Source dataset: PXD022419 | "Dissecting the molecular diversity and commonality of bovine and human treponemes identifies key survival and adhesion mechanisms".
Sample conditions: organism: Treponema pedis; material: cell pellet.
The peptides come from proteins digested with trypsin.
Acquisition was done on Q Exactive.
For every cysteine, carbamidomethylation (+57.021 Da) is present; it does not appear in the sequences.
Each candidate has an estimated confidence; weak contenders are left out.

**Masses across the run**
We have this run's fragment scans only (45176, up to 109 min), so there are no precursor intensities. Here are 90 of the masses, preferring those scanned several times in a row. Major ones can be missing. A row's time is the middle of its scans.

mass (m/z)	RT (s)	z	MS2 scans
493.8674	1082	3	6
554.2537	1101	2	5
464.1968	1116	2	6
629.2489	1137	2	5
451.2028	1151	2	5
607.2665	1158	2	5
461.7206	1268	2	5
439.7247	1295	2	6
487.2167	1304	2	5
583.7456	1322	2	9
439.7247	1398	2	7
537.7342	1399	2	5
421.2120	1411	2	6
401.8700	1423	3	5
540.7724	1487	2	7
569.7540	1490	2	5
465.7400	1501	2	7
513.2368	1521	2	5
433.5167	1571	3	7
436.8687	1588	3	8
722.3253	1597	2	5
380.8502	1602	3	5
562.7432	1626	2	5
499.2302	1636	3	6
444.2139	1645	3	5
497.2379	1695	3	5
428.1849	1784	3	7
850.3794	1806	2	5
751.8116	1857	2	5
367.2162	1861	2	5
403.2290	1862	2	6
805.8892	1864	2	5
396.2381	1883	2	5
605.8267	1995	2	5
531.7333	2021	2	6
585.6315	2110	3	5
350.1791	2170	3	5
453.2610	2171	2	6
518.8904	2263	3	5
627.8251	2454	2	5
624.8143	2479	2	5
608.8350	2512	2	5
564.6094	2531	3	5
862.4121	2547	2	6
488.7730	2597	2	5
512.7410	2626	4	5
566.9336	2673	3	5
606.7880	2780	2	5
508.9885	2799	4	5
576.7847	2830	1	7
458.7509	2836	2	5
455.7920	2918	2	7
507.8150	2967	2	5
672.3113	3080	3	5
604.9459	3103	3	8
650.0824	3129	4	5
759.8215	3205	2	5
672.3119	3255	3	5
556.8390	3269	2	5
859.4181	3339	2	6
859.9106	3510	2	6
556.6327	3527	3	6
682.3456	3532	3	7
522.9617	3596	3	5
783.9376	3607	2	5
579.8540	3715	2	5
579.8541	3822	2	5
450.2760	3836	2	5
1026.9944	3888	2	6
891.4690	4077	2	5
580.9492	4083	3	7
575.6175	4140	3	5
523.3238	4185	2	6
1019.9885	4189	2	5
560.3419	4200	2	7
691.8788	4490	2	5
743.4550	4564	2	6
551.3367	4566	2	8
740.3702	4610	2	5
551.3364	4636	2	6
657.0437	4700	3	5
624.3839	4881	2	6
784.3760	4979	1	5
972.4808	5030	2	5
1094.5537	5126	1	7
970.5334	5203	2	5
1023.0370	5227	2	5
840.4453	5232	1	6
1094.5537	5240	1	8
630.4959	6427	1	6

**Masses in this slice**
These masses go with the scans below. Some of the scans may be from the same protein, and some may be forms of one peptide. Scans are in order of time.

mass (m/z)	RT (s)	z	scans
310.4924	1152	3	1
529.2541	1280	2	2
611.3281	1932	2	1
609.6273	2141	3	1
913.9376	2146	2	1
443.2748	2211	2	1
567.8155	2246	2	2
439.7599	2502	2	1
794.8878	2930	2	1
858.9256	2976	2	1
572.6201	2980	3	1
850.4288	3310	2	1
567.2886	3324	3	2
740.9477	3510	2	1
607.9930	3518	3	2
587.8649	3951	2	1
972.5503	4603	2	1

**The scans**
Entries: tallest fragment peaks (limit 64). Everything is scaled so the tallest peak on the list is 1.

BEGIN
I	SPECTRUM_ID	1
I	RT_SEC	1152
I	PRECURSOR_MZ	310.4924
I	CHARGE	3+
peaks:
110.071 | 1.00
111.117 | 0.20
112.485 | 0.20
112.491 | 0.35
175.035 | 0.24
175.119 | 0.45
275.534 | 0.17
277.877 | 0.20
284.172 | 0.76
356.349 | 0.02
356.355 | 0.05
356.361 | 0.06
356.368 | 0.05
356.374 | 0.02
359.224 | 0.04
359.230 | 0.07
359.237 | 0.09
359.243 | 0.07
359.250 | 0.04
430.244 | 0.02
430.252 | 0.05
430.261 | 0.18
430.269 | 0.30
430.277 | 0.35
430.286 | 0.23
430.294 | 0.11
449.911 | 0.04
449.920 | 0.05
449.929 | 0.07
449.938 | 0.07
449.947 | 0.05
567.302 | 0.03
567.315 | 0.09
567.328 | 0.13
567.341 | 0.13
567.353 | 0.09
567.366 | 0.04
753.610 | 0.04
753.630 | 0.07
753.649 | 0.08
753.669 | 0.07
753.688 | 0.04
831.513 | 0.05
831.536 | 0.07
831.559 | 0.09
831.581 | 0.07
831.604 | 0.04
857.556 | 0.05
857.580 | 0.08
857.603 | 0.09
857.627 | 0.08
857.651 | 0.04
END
ID: AGSM[Oxidation]HAIAR
Confidence: 0.95
Protein: Na+/H+ antiporter NhaC (TPE_1010, S6A3F2, Treponema pedis)
Fragment annotation:
110.071	immonium H
175.119	y1
284.172	y5^2+
359.243	y3
430.277	y4
567.341	y5

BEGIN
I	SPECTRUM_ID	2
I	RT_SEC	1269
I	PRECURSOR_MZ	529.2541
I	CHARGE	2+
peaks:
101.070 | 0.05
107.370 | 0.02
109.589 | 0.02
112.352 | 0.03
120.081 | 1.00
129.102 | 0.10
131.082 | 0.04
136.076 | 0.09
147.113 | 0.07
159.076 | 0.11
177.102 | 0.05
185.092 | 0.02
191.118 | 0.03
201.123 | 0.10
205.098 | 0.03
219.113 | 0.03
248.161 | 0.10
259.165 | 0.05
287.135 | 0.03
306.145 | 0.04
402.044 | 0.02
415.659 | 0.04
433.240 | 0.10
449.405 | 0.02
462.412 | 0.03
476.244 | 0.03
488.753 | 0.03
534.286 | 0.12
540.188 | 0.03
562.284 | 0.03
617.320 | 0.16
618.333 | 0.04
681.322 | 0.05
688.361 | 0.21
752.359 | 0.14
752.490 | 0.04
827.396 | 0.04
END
ID: TGFAM[Oxidation]TGQTK
Confidence: 0.99
Protein: thymidine phosphorylase (HMPREF9195_00542, A0AA87TFQ6, Treponema medium)
Fragment annotation:
101.070	immonium Q
120.081	immonium F
129.102	y1-H2O
131.082	a2
147.113	y1
159.076	b2
177.102	int(GF-CO)
191.118	int(FA-CO)
205.098	int(GF)
219.113	int(FA)
248.161	y2
287.135	int(TGQ)
306.145	b3
433.240	y4
534.286	y5
617.320	y6-CH4SO
681.322	y6
688.361	y7-CH4SO
752.359	y7

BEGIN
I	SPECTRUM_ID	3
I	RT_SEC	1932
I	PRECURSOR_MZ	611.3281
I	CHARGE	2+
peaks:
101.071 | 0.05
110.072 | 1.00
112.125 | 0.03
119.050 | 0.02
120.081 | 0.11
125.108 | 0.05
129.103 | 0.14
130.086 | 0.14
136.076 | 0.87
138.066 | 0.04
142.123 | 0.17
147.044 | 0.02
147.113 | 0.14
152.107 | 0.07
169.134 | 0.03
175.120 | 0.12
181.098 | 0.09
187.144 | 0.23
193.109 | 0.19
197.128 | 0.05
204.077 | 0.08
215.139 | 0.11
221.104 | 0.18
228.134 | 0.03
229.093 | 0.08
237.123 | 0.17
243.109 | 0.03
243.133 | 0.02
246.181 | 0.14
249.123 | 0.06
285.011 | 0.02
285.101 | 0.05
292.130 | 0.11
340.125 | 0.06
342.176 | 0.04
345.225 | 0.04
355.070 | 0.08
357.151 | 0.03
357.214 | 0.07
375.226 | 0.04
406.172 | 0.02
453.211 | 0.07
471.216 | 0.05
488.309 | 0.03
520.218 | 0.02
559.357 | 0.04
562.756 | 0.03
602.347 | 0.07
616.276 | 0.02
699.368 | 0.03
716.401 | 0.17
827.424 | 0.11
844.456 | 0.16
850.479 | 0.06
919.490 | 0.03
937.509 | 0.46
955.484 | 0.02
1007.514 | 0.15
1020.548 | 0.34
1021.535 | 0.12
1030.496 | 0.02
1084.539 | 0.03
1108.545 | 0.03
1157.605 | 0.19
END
ID: LTYQNNLEVK
Confidence: 0.99
Protein: Motility protein A (motA, S5ZYH7, Treponema pedis)
Fragment annotation:
101.071	immonium Q
129.103	y1-H2O
130.086	y1-NH3
136.076	immonium Y
147.113	y1
187.144	a2
197.128	b2-H2O
215.139	b2
246.181	y2
342.176	int(NNL)
357.151	int(QNN)
357.214	y3-H2O
375.226	y3
406.172	int(YQN)
471.216	int(NNLE)
488.309	y4
520.218	int(YQNN)
602.347	y5
699.368	y6-NH3
716.401	y6
827.424	y7-NH3
844.456	y7
1007.514	y8
1108.545	y9
Likely interfering peptide: HM[Oxidation]SYQTLGLR (2+), giving y1 175.120, b2 285.101, y3 345.225, y5 559.357, y7 850.479, y8 937.509, y9 1084.539

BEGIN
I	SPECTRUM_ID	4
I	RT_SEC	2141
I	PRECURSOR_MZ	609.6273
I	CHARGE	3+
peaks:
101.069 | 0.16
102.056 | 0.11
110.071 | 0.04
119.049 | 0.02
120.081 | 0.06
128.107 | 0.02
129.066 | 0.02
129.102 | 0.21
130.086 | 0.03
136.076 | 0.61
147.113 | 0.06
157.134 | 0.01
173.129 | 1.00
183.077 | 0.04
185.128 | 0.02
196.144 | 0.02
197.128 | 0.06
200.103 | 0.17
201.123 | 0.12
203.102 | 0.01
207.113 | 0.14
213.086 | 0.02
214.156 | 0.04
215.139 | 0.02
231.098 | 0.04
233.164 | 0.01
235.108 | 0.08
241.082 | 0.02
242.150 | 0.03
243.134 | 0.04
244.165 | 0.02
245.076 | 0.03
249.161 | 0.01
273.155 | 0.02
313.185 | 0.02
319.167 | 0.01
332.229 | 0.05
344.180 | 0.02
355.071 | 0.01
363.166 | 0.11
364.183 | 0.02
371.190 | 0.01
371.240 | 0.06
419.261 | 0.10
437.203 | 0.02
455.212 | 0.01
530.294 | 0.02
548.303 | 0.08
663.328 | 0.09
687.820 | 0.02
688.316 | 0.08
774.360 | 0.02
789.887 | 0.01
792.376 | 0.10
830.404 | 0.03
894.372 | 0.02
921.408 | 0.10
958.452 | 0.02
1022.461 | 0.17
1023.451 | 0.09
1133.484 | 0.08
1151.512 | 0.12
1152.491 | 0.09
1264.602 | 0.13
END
ID: SLYAQLETEEDESGKK
Confidence: 0.99
Protein: Na+/H+ antiporter NhaC (TPE_1010, S6A3F2, Treponema pedis)
Fragment annotation:
102.056	immonium E
129.102	y1-H2O
130.086	y1-NH3
136.076	immonium Y
147.113	y1
173.129	a2
200.103	int(AQ)
201.123	b2
203.102	int(ET-CO)
207.113	int(YA-CO)
213.086	int(ET-H2O)
214.156	int(QL-CO)
215.139	int(LE-CO)
231.098	int(ET)
235.108	int(YA)
242.150	int(QL)
243.134	int(LE)
245.076	int(ED)
273.155	int(SGK)
313.185	int(AQL)
332.229	y3
344.180	int(LET)
363.166	int(YAQ)
364.183	b3
371.190	int(QLE)
419.261	y4
530.294	y5-H2O
548.303	y5
663.328	y6
687.820	y12-H2O^2+
688.316	y12-NH3^2+
774.360	y7-H2O
792.376	y7
921.408	y8
1022.461	y9
1133.484	y10-H2O
1151.512	y10
1264.602	y11

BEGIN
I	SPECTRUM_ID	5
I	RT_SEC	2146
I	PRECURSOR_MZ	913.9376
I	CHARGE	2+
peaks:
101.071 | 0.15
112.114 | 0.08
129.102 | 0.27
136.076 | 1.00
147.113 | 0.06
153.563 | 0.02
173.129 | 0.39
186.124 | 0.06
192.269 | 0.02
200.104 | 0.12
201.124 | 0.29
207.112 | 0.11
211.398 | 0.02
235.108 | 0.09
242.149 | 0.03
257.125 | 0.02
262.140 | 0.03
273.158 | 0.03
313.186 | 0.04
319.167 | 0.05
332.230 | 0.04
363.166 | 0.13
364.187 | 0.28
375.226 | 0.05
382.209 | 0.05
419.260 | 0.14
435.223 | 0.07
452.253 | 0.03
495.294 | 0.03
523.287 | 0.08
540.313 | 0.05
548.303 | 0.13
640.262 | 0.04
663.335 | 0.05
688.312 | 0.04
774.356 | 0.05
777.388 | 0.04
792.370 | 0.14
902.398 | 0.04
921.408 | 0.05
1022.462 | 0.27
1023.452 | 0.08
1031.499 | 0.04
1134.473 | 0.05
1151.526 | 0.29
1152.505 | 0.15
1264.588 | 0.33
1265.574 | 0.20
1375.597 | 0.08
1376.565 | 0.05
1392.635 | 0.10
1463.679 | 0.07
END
Same neutral mass as scan 4, in a different charge state and at about the same time. Recurring here: that scan's y3, y4, y5, y6, y7, y8, y9 and y11.
ID: SLYAQLETEEDESGKK
Confidence: 0.99
Protein: Na+/H+ antiporter NhaC (TPE_1010, S6A3F2, Treponema pedis)
Fragment annotation:
101.071	immonium Q
129.102	y1-H2O
136.076	immonium Y
147.113	y1
173.129	a2
186.124	int(GK)
200.104	int(AQ)
201.124	b2
207.112	int(YA-CO)
235.108	int(YA)
242.149	int(QL)
313.186	int(AQL)
332.230	y3
363.166	int(YAQ)
364.187	b3
419.260	y4
435.223	b4
548.303	y5
663.335	y6
688.312	y12-NH3^2+
774.356	y7-H2O
792.370	y7
921.408	y8
1022.462	y9
1134.473	y10-NH3
1264.588	y11
1375.597	y12-NH3
1392.635	y12
1463.679	y13

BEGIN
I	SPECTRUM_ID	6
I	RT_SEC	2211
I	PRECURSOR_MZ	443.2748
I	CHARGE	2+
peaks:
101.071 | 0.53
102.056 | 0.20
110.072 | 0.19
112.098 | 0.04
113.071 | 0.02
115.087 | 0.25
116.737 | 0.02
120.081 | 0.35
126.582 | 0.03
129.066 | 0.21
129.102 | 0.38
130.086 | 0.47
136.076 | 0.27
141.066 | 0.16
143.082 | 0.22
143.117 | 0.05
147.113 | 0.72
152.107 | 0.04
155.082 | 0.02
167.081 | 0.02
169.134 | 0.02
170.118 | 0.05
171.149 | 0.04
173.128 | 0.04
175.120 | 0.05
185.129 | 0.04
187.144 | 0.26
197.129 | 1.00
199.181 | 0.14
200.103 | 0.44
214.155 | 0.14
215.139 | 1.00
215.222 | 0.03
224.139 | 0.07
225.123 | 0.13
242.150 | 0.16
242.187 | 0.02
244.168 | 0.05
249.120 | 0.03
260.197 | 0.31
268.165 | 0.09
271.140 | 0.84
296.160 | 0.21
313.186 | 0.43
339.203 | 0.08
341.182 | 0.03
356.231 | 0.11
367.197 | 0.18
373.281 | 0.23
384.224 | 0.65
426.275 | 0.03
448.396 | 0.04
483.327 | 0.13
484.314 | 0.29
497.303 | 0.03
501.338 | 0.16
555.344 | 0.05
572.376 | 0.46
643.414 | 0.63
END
ID: AQLAELLK
Confidence: 0.75
Close rivals: ELVNGIIK (0.05)
The evidence is split between these peptides.
Protein: Putative aldouronate transport system permease protein (HNP76_002755, A0A7W8LN87, Treponema ruminis), if the peptide is right
Fragment annotation for the first candidate:
101.071	immonium Q
102.056	immonium E
129.102	y1-H2O
130.086	y1-NH3
147.113	y1
200.103	b2
242.187	y2-H2O
260.197	y2
296.160	b3-NH3
313.186	b3
356.231	a4
367.197	b4-NH3
373.281	y3
384.224	b4
484.314	y4-H2O

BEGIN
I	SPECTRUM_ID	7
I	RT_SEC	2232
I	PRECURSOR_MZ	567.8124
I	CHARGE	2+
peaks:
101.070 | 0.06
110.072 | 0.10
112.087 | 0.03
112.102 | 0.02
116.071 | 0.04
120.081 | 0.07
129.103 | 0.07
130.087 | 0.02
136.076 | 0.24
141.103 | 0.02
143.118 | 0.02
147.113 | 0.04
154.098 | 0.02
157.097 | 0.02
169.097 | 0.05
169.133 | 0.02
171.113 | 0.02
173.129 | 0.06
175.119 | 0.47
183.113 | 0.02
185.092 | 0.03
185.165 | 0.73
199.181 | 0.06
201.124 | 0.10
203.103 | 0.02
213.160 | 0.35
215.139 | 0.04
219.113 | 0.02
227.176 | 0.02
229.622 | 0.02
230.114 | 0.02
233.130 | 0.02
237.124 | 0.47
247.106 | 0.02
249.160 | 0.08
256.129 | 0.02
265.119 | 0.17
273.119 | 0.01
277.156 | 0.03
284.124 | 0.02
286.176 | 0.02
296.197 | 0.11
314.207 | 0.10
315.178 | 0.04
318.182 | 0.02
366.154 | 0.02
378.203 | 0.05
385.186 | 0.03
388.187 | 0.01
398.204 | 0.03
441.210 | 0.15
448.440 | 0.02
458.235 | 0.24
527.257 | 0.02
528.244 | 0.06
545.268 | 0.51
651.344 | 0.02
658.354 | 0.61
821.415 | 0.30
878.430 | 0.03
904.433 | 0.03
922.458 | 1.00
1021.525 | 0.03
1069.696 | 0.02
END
ID: LVTYLSPADR
Confidence: 0.99
Protein: Motility protein A (motA, S5ZYH7, Treponema pedis)
Fragment annotation:
112.087	immonium R-NH3
136.076	immonium Y
141.103	int(PA-CO)
157.097	int(SP-CO)
169.097	int(PA)
173.129	int(VT-CO)
175.119	y1
183.113	int(VT-H2O)
185.092	int(SP)
185.165	a2
201.124	int(VT)
213.160	b2
237.124	int(TY-CO)
247.106	int(TY-H2O)
249.160	int(YL-CO)
256.129	int(SPA)
265.119	int(TY)
273.119	y2-NH3
277.156	int(YL)
284.124	int(PAD)
296.197	b3-H2O
314.207	b3
378.203	int(TYL)
441.210	y4-NH3
458.235	y4
527.257	y5-H2O
528.244	y5-NH3
545.268	y5
658.354	y6
821.415	y7
922.458	y8
1021.525	y9

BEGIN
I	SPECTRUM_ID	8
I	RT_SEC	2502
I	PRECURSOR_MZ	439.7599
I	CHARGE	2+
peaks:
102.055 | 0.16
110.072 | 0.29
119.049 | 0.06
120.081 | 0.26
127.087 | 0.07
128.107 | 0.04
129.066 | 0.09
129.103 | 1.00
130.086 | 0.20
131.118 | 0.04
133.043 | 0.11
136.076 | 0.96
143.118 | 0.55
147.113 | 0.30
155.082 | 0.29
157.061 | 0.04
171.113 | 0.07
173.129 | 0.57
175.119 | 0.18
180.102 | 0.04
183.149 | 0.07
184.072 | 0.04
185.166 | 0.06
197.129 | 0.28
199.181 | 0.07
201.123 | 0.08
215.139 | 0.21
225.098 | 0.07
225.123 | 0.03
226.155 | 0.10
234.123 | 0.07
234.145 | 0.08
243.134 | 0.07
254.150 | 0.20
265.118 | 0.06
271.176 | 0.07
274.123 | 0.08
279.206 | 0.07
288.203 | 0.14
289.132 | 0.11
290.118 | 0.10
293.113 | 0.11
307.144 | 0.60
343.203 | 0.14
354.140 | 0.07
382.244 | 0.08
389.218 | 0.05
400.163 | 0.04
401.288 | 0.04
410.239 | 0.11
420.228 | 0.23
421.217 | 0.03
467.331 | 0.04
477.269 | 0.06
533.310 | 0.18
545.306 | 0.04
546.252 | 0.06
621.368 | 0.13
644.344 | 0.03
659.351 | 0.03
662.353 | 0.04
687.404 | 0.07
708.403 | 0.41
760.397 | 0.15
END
ID: GISGYLLR
Confidence: 0.80
Protein: Patatin (TPE_2319, S6A1M4, Treponema pedis), if the peptide is right
Fragment annotation:
136.076	immonium Y
143.118	a2
171.113	b2
175.119	y1
271.176	y2-NH3
288.203	y2
401.288	y3
621.368	y5
708.403	y6

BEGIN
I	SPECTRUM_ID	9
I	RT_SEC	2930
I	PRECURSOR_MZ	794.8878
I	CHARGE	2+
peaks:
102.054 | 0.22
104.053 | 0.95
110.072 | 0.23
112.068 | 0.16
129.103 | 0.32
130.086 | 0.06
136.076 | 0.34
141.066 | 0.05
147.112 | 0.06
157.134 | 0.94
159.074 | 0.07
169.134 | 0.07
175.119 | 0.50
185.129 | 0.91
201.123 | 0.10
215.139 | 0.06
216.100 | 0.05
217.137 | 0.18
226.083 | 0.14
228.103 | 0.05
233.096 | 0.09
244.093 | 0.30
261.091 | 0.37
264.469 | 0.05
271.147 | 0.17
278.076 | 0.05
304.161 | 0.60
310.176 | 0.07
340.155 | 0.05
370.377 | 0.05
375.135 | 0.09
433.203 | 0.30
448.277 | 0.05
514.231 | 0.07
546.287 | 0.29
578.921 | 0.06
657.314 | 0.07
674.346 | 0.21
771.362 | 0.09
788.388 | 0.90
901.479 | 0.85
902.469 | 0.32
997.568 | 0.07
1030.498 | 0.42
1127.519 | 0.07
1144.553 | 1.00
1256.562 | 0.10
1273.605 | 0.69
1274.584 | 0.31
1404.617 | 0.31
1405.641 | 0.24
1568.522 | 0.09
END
ID: ALMENELNQLEER
Confidence: 0.99
Protein: Motility protein A (motA, S5ZYH7, Treponema pedis)
Fragment annotation:
102.054	immonium E
104.053	immonium M
157.134	a2
175.119	y1
185.129	b2
226.083	int(EN-H2O)
233.096	int(ME-CO)
244.093	int(EN)
261.091	int(ME)
304.161	y2
375.135	int(MEN)
433.203	y3
546.287	y4
657.314	y5-NH3
674.346	y5
771.362	y6-NH3
788.388	y6
901.479	y7
1030.498	y8
1127.519	y9-NH3
1144.553	y9
1256.562	y10-NH3
1273.605	y10
1404.617	y11

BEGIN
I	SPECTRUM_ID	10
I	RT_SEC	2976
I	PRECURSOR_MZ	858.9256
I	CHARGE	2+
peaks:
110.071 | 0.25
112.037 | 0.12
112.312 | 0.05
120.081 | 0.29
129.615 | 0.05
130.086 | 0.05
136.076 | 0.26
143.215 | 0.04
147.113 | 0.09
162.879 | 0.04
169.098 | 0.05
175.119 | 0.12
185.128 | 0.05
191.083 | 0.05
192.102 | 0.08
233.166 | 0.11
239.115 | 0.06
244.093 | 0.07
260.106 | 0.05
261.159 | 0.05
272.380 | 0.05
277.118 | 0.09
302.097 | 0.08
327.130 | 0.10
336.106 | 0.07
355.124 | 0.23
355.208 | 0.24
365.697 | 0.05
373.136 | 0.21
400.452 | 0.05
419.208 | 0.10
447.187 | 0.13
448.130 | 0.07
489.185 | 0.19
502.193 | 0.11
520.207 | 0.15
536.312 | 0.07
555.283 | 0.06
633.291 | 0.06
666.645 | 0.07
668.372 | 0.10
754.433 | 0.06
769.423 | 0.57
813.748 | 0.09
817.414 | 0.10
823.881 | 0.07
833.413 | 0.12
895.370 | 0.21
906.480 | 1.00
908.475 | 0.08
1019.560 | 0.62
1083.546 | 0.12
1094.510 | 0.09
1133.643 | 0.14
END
ID: EDGAFIIHTLAEPM[Oxidation]R as its M+1 isotope
Confidence: 0.98
Protein: Na+/H+ antiporter NhaC (TPE_1010, S6A3F2, Treponema pedis)
Fragment annotation:
110.071	immonium H
120.081	immonium F
175.119	y1
244.093	int(DGA)
302.097	b3
355.124	b4-H2O
355.208	y3-CH4SO
373.136	b4
419.208	y3
502.193	b5-H2O
520.207	b5
633.291	b6
668.372	y6-CH4SO
769.423	y7-CH4SO
833.413	y7
906.480	y8-CH4SO
1019.560	y9-CH4SO
1083.546	y9

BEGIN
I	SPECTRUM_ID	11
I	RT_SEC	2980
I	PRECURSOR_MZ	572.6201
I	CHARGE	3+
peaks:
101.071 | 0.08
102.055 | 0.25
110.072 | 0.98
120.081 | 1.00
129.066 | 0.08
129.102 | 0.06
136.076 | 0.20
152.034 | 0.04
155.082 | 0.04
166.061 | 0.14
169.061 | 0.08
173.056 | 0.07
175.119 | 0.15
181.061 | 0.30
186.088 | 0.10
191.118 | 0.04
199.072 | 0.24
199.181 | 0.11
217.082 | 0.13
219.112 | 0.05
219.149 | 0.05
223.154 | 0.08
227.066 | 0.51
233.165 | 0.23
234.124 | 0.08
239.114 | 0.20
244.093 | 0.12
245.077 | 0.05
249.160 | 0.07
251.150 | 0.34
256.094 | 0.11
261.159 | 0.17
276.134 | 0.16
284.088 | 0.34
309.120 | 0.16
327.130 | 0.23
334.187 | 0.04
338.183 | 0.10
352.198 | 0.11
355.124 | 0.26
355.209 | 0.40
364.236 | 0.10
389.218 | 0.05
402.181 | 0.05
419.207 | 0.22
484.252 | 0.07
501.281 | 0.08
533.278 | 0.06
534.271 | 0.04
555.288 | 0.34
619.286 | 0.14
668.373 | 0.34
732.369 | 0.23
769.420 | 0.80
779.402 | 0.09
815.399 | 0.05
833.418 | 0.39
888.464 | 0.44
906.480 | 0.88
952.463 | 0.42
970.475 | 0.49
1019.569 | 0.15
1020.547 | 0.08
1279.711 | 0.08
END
ID: EDGAFIIHTLAEPM[Oxidation]R
Confidence: 0.99
Protein: Na+/H+ antiporter NhaC (TPE_1010, S6A3F2, Treponema pedis)
Fragment annotation:
101.071	int(GA-CO)
102.055	a1
110.072	immonium H
120.081	immonium F
129.066	int(GA)
173.056	int(DG)
175.119	y1
191.118	int(AF-CO)
217.082	a2
219.112	int(AF)
223.154	int(IH-CO)
227.066	b2-H2O
233.165	int(FI-CO)
239.114	int(HT)
244.093	int(DGA)
245.077	b2
251.150	int(IH)
261.159	int(FI)
276.134	int(GAF)
284.088	b3-H2O
334.187	int(IHT-H2O)
352.198	int(IHT)
355.124	b4-H2O
355.209	y3-CH4SO
364.236	int(IIH)
389.218	int(GAFI)
402.181	y3-NH3
419.207	y3
484.252	y4-CH4SO
533.278	y9-H2O^2+
555.288	y5-CH4SO
619.286	y5
668.373	y6-CH4SO
732.369	y6
769.420	y7-CH4SO
833.418	y7
906.480	y8-CH4SO
952.463	y8-H2O
970.475	y8
1019.569	y9-CH4SO
1279.711	y11-CH4SO

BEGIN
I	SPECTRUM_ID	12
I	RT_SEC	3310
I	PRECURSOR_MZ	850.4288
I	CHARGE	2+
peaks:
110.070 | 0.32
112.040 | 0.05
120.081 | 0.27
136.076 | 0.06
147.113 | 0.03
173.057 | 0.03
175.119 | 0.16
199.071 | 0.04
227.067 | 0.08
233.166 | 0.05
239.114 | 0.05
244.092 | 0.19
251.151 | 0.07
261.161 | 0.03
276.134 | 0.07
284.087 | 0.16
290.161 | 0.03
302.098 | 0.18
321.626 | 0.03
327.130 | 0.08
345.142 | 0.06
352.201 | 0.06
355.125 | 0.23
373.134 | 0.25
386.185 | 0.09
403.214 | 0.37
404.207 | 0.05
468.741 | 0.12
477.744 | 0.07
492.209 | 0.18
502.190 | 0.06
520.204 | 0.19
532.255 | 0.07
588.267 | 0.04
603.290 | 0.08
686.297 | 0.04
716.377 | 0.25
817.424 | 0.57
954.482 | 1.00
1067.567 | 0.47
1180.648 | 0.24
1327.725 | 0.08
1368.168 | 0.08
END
Relative to scan 11, this peptide measures about 16.00 Da lighter. The peaks in common include that scan's y1. Shifted by that mass: scan 11's y3 to 403.214, y5 to 603.290, y6 to 716.377, y7 to 817.424, y8 to 954.482.
ID: EDGAFIIHTLAEPMR
Confidence: 0.99
Protein: Na+/H+ antiporter NhaC (TPE_1010, S6A3F2, Treponema pedis)
Fragment annotation:
110.070	immonium H
120.081	immonium F
173.057	int(DG)
175.119	y1
227.067	b2-H2O
233.166	int(FI-CO)
239.114	int(HT)
244.092	int(DGA)
251.151	int(IH)
261.161	int(FI)
276.134	int(GAF)
284.087	b3-H2O
302.098	b3
345.142	a4
355.125	b4-H2O
373.134	b4
386.185	y3-NH3
403.214	y3
468.741	y8-H2O^2+
477.744	y8^2+
492.209	a5
502.190	b5-H2O
520.204	b5
532.255	y4
603.290	y5
716.377	y6
817.424	y7
954.482	y8
1067.567	y9
1180.648	y10
1327.725	y11

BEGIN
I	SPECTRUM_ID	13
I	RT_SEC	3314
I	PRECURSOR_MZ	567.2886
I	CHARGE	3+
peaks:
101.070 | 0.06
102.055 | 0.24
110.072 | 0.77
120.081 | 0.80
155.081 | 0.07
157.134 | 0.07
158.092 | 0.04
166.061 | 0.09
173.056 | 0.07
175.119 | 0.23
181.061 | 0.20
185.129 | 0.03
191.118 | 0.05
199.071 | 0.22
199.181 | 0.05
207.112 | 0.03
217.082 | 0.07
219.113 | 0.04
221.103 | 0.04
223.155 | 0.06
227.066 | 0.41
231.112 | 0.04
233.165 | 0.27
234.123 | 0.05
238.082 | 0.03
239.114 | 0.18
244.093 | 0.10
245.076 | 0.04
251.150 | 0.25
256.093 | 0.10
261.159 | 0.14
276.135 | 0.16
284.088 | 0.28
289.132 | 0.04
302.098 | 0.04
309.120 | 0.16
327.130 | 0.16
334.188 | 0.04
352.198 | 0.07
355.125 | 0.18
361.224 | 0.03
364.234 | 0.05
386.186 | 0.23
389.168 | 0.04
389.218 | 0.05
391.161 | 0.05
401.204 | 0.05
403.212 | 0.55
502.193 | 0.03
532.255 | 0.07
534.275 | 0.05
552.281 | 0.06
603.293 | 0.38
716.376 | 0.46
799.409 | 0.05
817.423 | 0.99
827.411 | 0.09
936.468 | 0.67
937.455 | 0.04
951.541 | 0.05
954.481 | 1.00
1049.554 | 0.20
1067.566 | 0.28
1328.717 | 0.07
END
Same neutral mass as scan 12, in a different charge state and at about the same time. The peaks in common include that scan's y1, y3, y4, y5, y6, y7, y8 and y9.
ID: EDGAFIIHTLAEPMR
Confidence: 0.99
Protein: Na+/H+ antiporter NhaC (TPE_1010, S6A3F2, Treponema pedis)
Fragment annotation:
102.055	a1
110.072	immonium H
120.081	immonium F
157.134	int(LA-CO)
158.092	y1-NH3
173.056	int(DG)
175.119	y1
185.129	int(LA)
191.118	int(AF-CO)
217.082	a2
219.113	int(AF)
221.103	int(HT-H2O)
223.155	int(IH-CO)
227.066	b2-H2O
233.165	int(FI-CO)
239.114	int(HT)
244.093	int(DGA)
245.076	b2
251.150	int(IH)
261.159	int(FI)
276.135	int(GAF)
284.088	b3-H2O
289.132	y2-NH3
302.098	b3
334.188	int(IHT-H2O)
352.198	int(IHT)
355.125	b4-H2O
364.234	int(IIH)
386.186	y3-NH3
389.218	int(GAFI)
391.161	int(DGAF)
403.212	y3
502.193	b5-H2O
532.255	y4
603.293	y5
716.376	y6
799.409	y7-H2O
817.423	y7
936.468	y8-H2O
937.455	y8-NH3
954.481	y8
1049.554	y9-H2O
1067.566	y9

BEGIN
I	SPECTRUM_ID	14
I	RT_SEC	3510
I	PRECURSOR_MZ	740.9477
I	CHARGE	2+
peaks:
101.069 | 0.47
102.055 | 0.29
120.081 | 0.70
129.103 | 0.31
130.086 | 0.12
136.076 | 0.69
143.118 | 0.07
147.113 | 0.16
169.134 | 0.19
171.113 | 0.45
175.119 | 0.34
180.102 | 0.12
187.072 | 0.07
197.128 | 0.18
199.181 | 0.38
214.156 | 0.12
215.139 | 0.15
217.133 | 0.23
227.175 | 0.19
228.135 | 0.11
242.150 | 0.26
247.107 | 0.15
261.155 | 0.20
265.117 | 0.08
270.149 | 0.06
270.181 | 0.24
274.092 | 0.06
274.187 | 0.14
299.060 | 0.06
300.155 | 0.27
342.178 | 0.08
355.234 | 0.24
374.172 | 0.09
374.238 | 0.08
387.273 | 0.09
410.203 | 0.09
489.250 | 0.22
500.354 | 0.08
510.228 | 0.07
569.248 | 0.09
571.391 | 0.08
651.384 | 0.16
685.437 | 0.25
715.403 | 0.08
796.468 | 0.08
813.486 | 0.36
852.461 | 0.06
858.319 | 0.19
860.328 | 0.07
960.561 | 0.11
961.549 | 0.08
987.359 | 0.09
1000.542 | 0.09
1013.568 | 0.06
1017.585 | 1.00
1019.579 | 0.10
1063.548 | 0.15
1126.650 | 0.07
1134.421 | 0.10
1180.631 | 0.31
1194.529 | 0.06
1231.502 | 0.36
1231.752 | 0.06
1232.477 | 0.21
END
ID: ILQLGAGLNNLINK
Confidence: 0.90
Protein: Patatin (TPE_2319, S6A1M4, Treponema pedis)
Fragment annotation:
101.069	immonium Q
129.103	y1-H2O
130.086	y1-NH3
147.113	y1
199.181	a2
227.175	b2
261.155	y2
355.234	b3
374.238	y3
715.403	y6
1013.568	y10
1126.650	y11
Likely interfering peptide: LGEYGFQNALIVR (2+), giving b2 171.113, y1 175.119, y2 274.187, b3 300.155, y3 387.273, y4 500.354, y5 571.391, y6 685.437, y7 813.486, y8 960.561, y9 1017.585

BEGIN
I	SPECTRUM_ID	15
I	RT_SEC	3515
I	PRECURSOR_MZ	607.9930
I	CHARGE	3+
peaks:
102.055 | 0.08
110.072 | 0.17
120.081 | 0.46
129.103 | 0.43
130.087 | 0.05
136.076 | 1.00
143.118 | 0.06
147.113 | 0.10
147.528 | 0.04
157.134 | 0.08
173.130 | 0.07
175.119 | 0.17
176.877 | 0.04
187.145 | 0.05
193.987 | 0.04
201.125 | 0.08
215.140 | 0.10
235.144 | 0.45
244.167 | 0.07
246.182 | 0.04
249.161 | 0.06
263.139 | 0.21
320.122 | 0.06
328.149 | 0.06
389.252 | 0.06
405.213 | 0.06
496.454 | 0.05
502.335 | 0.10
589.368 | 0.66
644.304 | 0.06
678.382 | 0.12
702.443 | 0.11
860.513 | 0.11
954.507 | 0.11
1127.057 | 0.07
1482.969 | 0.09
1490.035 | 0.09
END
ID: TKPETEFESAISILTR
Confidence: 0.90
Protein: Patatin (TPE_2319, S6A1M4, Treponema pedis)
Fragment annotation:
102.055	immonium E
120.081	immonium F
175.119	y1
328.149	int(PET)
389.252	y3
502.335	y4
589.368	y5
702.443	y6
860.513	y8

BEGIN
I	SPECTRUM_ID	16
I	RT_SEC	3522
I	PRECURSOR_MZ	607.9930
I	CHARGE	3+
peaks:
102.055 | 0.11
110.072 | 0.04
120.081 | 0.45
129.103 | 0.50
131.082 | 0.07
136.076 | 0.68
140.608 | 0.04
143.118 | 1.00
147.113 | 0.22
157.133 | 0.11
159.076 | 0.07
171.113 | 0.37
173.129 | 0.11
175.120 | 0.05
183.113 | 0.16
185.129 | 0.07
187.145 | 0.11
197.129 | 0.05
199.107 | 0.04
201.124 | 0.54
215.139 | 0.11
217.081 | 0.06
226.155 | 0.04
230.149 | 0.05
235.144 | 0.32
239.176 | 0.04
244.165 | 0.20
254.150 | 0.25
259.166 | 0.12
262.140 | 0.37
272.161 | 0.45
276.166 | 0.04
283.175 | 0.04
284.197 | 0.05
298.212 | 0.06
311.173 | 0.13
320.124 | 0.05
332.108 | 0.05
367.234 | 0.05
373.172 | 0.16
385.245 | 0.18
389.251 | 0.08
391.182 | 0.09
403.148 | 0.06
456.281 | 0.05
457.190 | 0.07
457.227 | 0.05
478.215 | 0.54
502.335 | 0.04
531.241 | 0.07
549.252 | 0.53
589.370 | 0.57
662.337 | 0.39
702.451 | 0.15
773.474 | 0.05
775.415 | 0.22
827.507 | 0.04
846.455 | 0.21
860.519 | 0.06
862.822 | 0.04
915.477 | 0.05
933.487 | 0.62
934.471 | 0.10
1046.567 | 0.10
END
Same precursor as scan 15 and at about the same time. The peaks in common include that scan's y1, y3, y4, y5, y6 and y8.
ID: TKPETEFESAISILTR
Confidence: 0.90
Protein: Patatin (TPE_2319, S6A1M4, Treponema pedis)
Fragment annotation:
102.055	immonium E
120.081	immonium F
175.120	y1
230.149	b2
276.166	y2
389.251	y3
502.335	y4
589.370	y5
702.451	y6
860.519	y8
Likely interfering peptide: GIISALLASEDK (2+), giving y1 147.113, b2 171.113, y2 262.140, b3 284.197, y3 391.182, y4 478.215, y5 549.252, y6 662.337, y7 775.415, y8 846.455, y9 933.487, y10 1046.567

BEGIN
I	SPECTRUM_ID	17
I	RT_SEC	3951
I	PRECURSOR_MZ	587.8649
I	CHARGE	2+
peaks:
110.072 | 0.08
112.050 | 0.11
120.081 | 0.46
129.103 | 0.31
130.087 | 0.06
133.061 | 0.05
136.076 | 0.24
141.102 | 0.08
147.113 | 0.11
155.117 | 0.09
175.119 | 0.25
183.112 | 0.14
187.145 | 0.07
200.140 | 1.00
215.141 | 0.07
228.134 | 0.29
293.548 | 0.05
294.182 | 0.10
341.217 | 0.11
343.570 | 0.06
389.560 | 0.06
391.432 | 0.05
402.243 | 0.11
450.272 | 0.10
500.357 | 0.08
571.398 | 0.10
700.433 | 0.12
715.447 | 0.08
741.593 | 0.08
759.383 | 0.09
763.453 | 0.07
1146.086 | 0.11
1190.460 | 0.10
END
ID: NILAVTLGVFK
Confidence: 0.85
Protein: Patatin (TPE_2319, S6A1M4, Treponema pedis)
Fragment annotation:
120.081	immonium F
129.103	y1-H2O
130.087	y1-NH3
147.113	y1
187.145	int(TL-CO)
200.140	a2
215.141	int(TL)
228.134	b2
294.182	y2
341.217	b3
450.272	y4

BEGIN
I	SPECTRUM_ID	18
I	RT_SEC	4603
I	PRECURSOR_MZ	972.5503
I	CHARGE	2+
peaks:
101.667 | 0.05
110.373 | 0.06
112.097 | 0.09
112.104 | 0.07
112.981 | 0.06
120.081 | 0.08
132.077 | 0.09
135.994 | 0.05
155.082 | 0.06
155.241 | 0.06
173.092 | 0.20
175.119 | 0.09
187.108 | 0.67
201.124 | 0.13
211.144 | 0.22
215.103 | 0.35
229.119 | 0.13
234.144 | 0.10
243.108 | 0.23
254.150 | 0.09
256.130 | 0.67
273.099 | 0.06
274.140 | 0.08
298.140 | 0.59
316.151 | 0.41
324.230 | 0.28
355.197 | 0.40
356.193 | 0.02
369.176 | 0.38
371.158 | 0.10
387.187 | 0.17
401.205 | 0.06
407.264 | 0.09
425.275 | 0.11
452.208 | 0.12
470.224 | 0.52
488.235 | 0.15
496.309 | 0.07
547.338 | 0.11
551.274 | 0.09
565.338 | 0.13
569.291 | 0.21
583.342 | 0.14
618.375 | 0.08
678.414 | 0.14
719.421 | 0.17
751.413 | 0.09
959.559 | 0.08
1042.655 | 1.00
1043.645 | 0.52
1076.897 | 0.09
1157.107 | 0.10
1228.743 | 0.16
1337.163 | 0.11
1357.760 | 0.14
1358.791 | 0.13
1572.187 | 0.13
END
ID: DVTATVESVPLITASILSK
Confidence: 0.99
Protein: thymidine phosphorylase (HMPREF9195_00542, A0AA87TFQ6, Treponema medium)
Fragment annotation:
155.082	int(TA-H2O)
173.092	int(TA)
187.108	a2
201.124	int(VT)
211.144	int(PL)
215.103	b2
229.119	int(VE)
234.144	y2
256.130	int(TAT-H2O)
274.140	int(TAT)
298.140	b3-H2O
316.151	b3
324.230	int(PLI)
369.176	b4-H2O
387.187	b4
401.205	int(ATVE)
425.275	int(PLIT)
470.224	b5-H2O
488.235	b5
496.309	int(PLITA)
547.338	y5
569.291	b6-H2O
583.342	int(PLITAS)
618.375	y6
719.421	y7
1042.655	y10
1228.743	y12

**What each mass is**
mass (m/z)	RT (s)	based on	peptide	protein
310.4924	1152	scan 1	AGSM[Oxidation]HAIAR	Na+/H+ antiporter NhaC (S6A3F2)
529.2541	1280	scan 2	TGFAM[Oxidation]TGQTK	thymidine phosphorylase (A0AA87TFQ6)
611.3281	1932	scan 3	LTYQNNLEVK	motA
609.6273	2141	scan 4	SLYAQLETEEDESGKK	Na+/H+ antiporter NhaC (S6A3F2)
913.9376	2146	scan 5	SLYAQLETEEDESGKK	Na+/H+ antiporter NhaC (S6A3F2)
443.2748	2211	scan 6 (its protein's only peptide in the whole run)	AQLAELLK (uncertain)	Putative aldouronate transport system permease protein (A0A7W8LN87), if the peptide is right (rests on one peptide)
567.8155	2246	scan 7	LVTYLSPADR	motA
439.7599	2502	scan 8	GISGYLLR (uncertain)	Patatin (S6A1M4), if the peptide is right
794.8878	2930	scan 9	ALMENELNQLEER	motA
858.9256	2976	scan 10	EDGAFIIHTLAEPM[Oxidation]R as its M+1 isotope	Na+/H+ antiporter NhaC (S6A3F2)
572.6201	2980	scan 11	EDGAFIIHTLAEPM[Oxidation]R	Na+/H+ antiporter NhaC (S6A3F2)
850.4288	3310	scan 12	EDGAFIIHTLAEPMR	Na+/H+ antiporter NhaC (S6A3F2)
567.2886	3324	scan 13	EDGAFIIHTLAEPMR	Na+/H+ antiporter NhaC (S6A3F2)
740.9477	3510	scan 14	ILQLGAGLNNLINK	Patatin (S6A1M4)
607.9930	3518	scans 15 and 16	TKPETEFESAISILTR	Patatin (S6A1M4)
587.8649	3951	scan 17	NILAVTLGVFK	Patatin (S6A1M4)
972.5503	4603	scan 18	DVTATVESVPLITASILSK	thymidine phosphorylase (A0AA87TFQ6)

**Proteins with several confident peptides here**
- Scans 1, 4, 5, 10, 11, 12 and 13: 3 peptides of Na+/H+ antiporter NhaC (TPE_1010, S6A3F2, Treponema pedis). These scans cover residues 102-110, 160-174 and 242-257 of its 462 residues.
- Scans 2 and 18: 2 peptides of thymidine phosphorylase (HMPREF9195_00542, A0AA87TFQ6, Treponema medium). These scans cover residues 151-160 and 174-192 of its 443 residues.
- Scans 3, 7 and 9: 3 peptides of Motility protein A (motA, S5ZYH7, Treponema pedis). These scans cover residues 125-137, 206-215 and 240-249 of its 259 residues.
- Scans 14, 15, 16 and 17: 3 peptides of Patatin (TPE_2319, S6A1M4, Treponema pedis). These scans cover residues 86-99 and 193-219 of its 303 residues. Scan 8 may belong here too.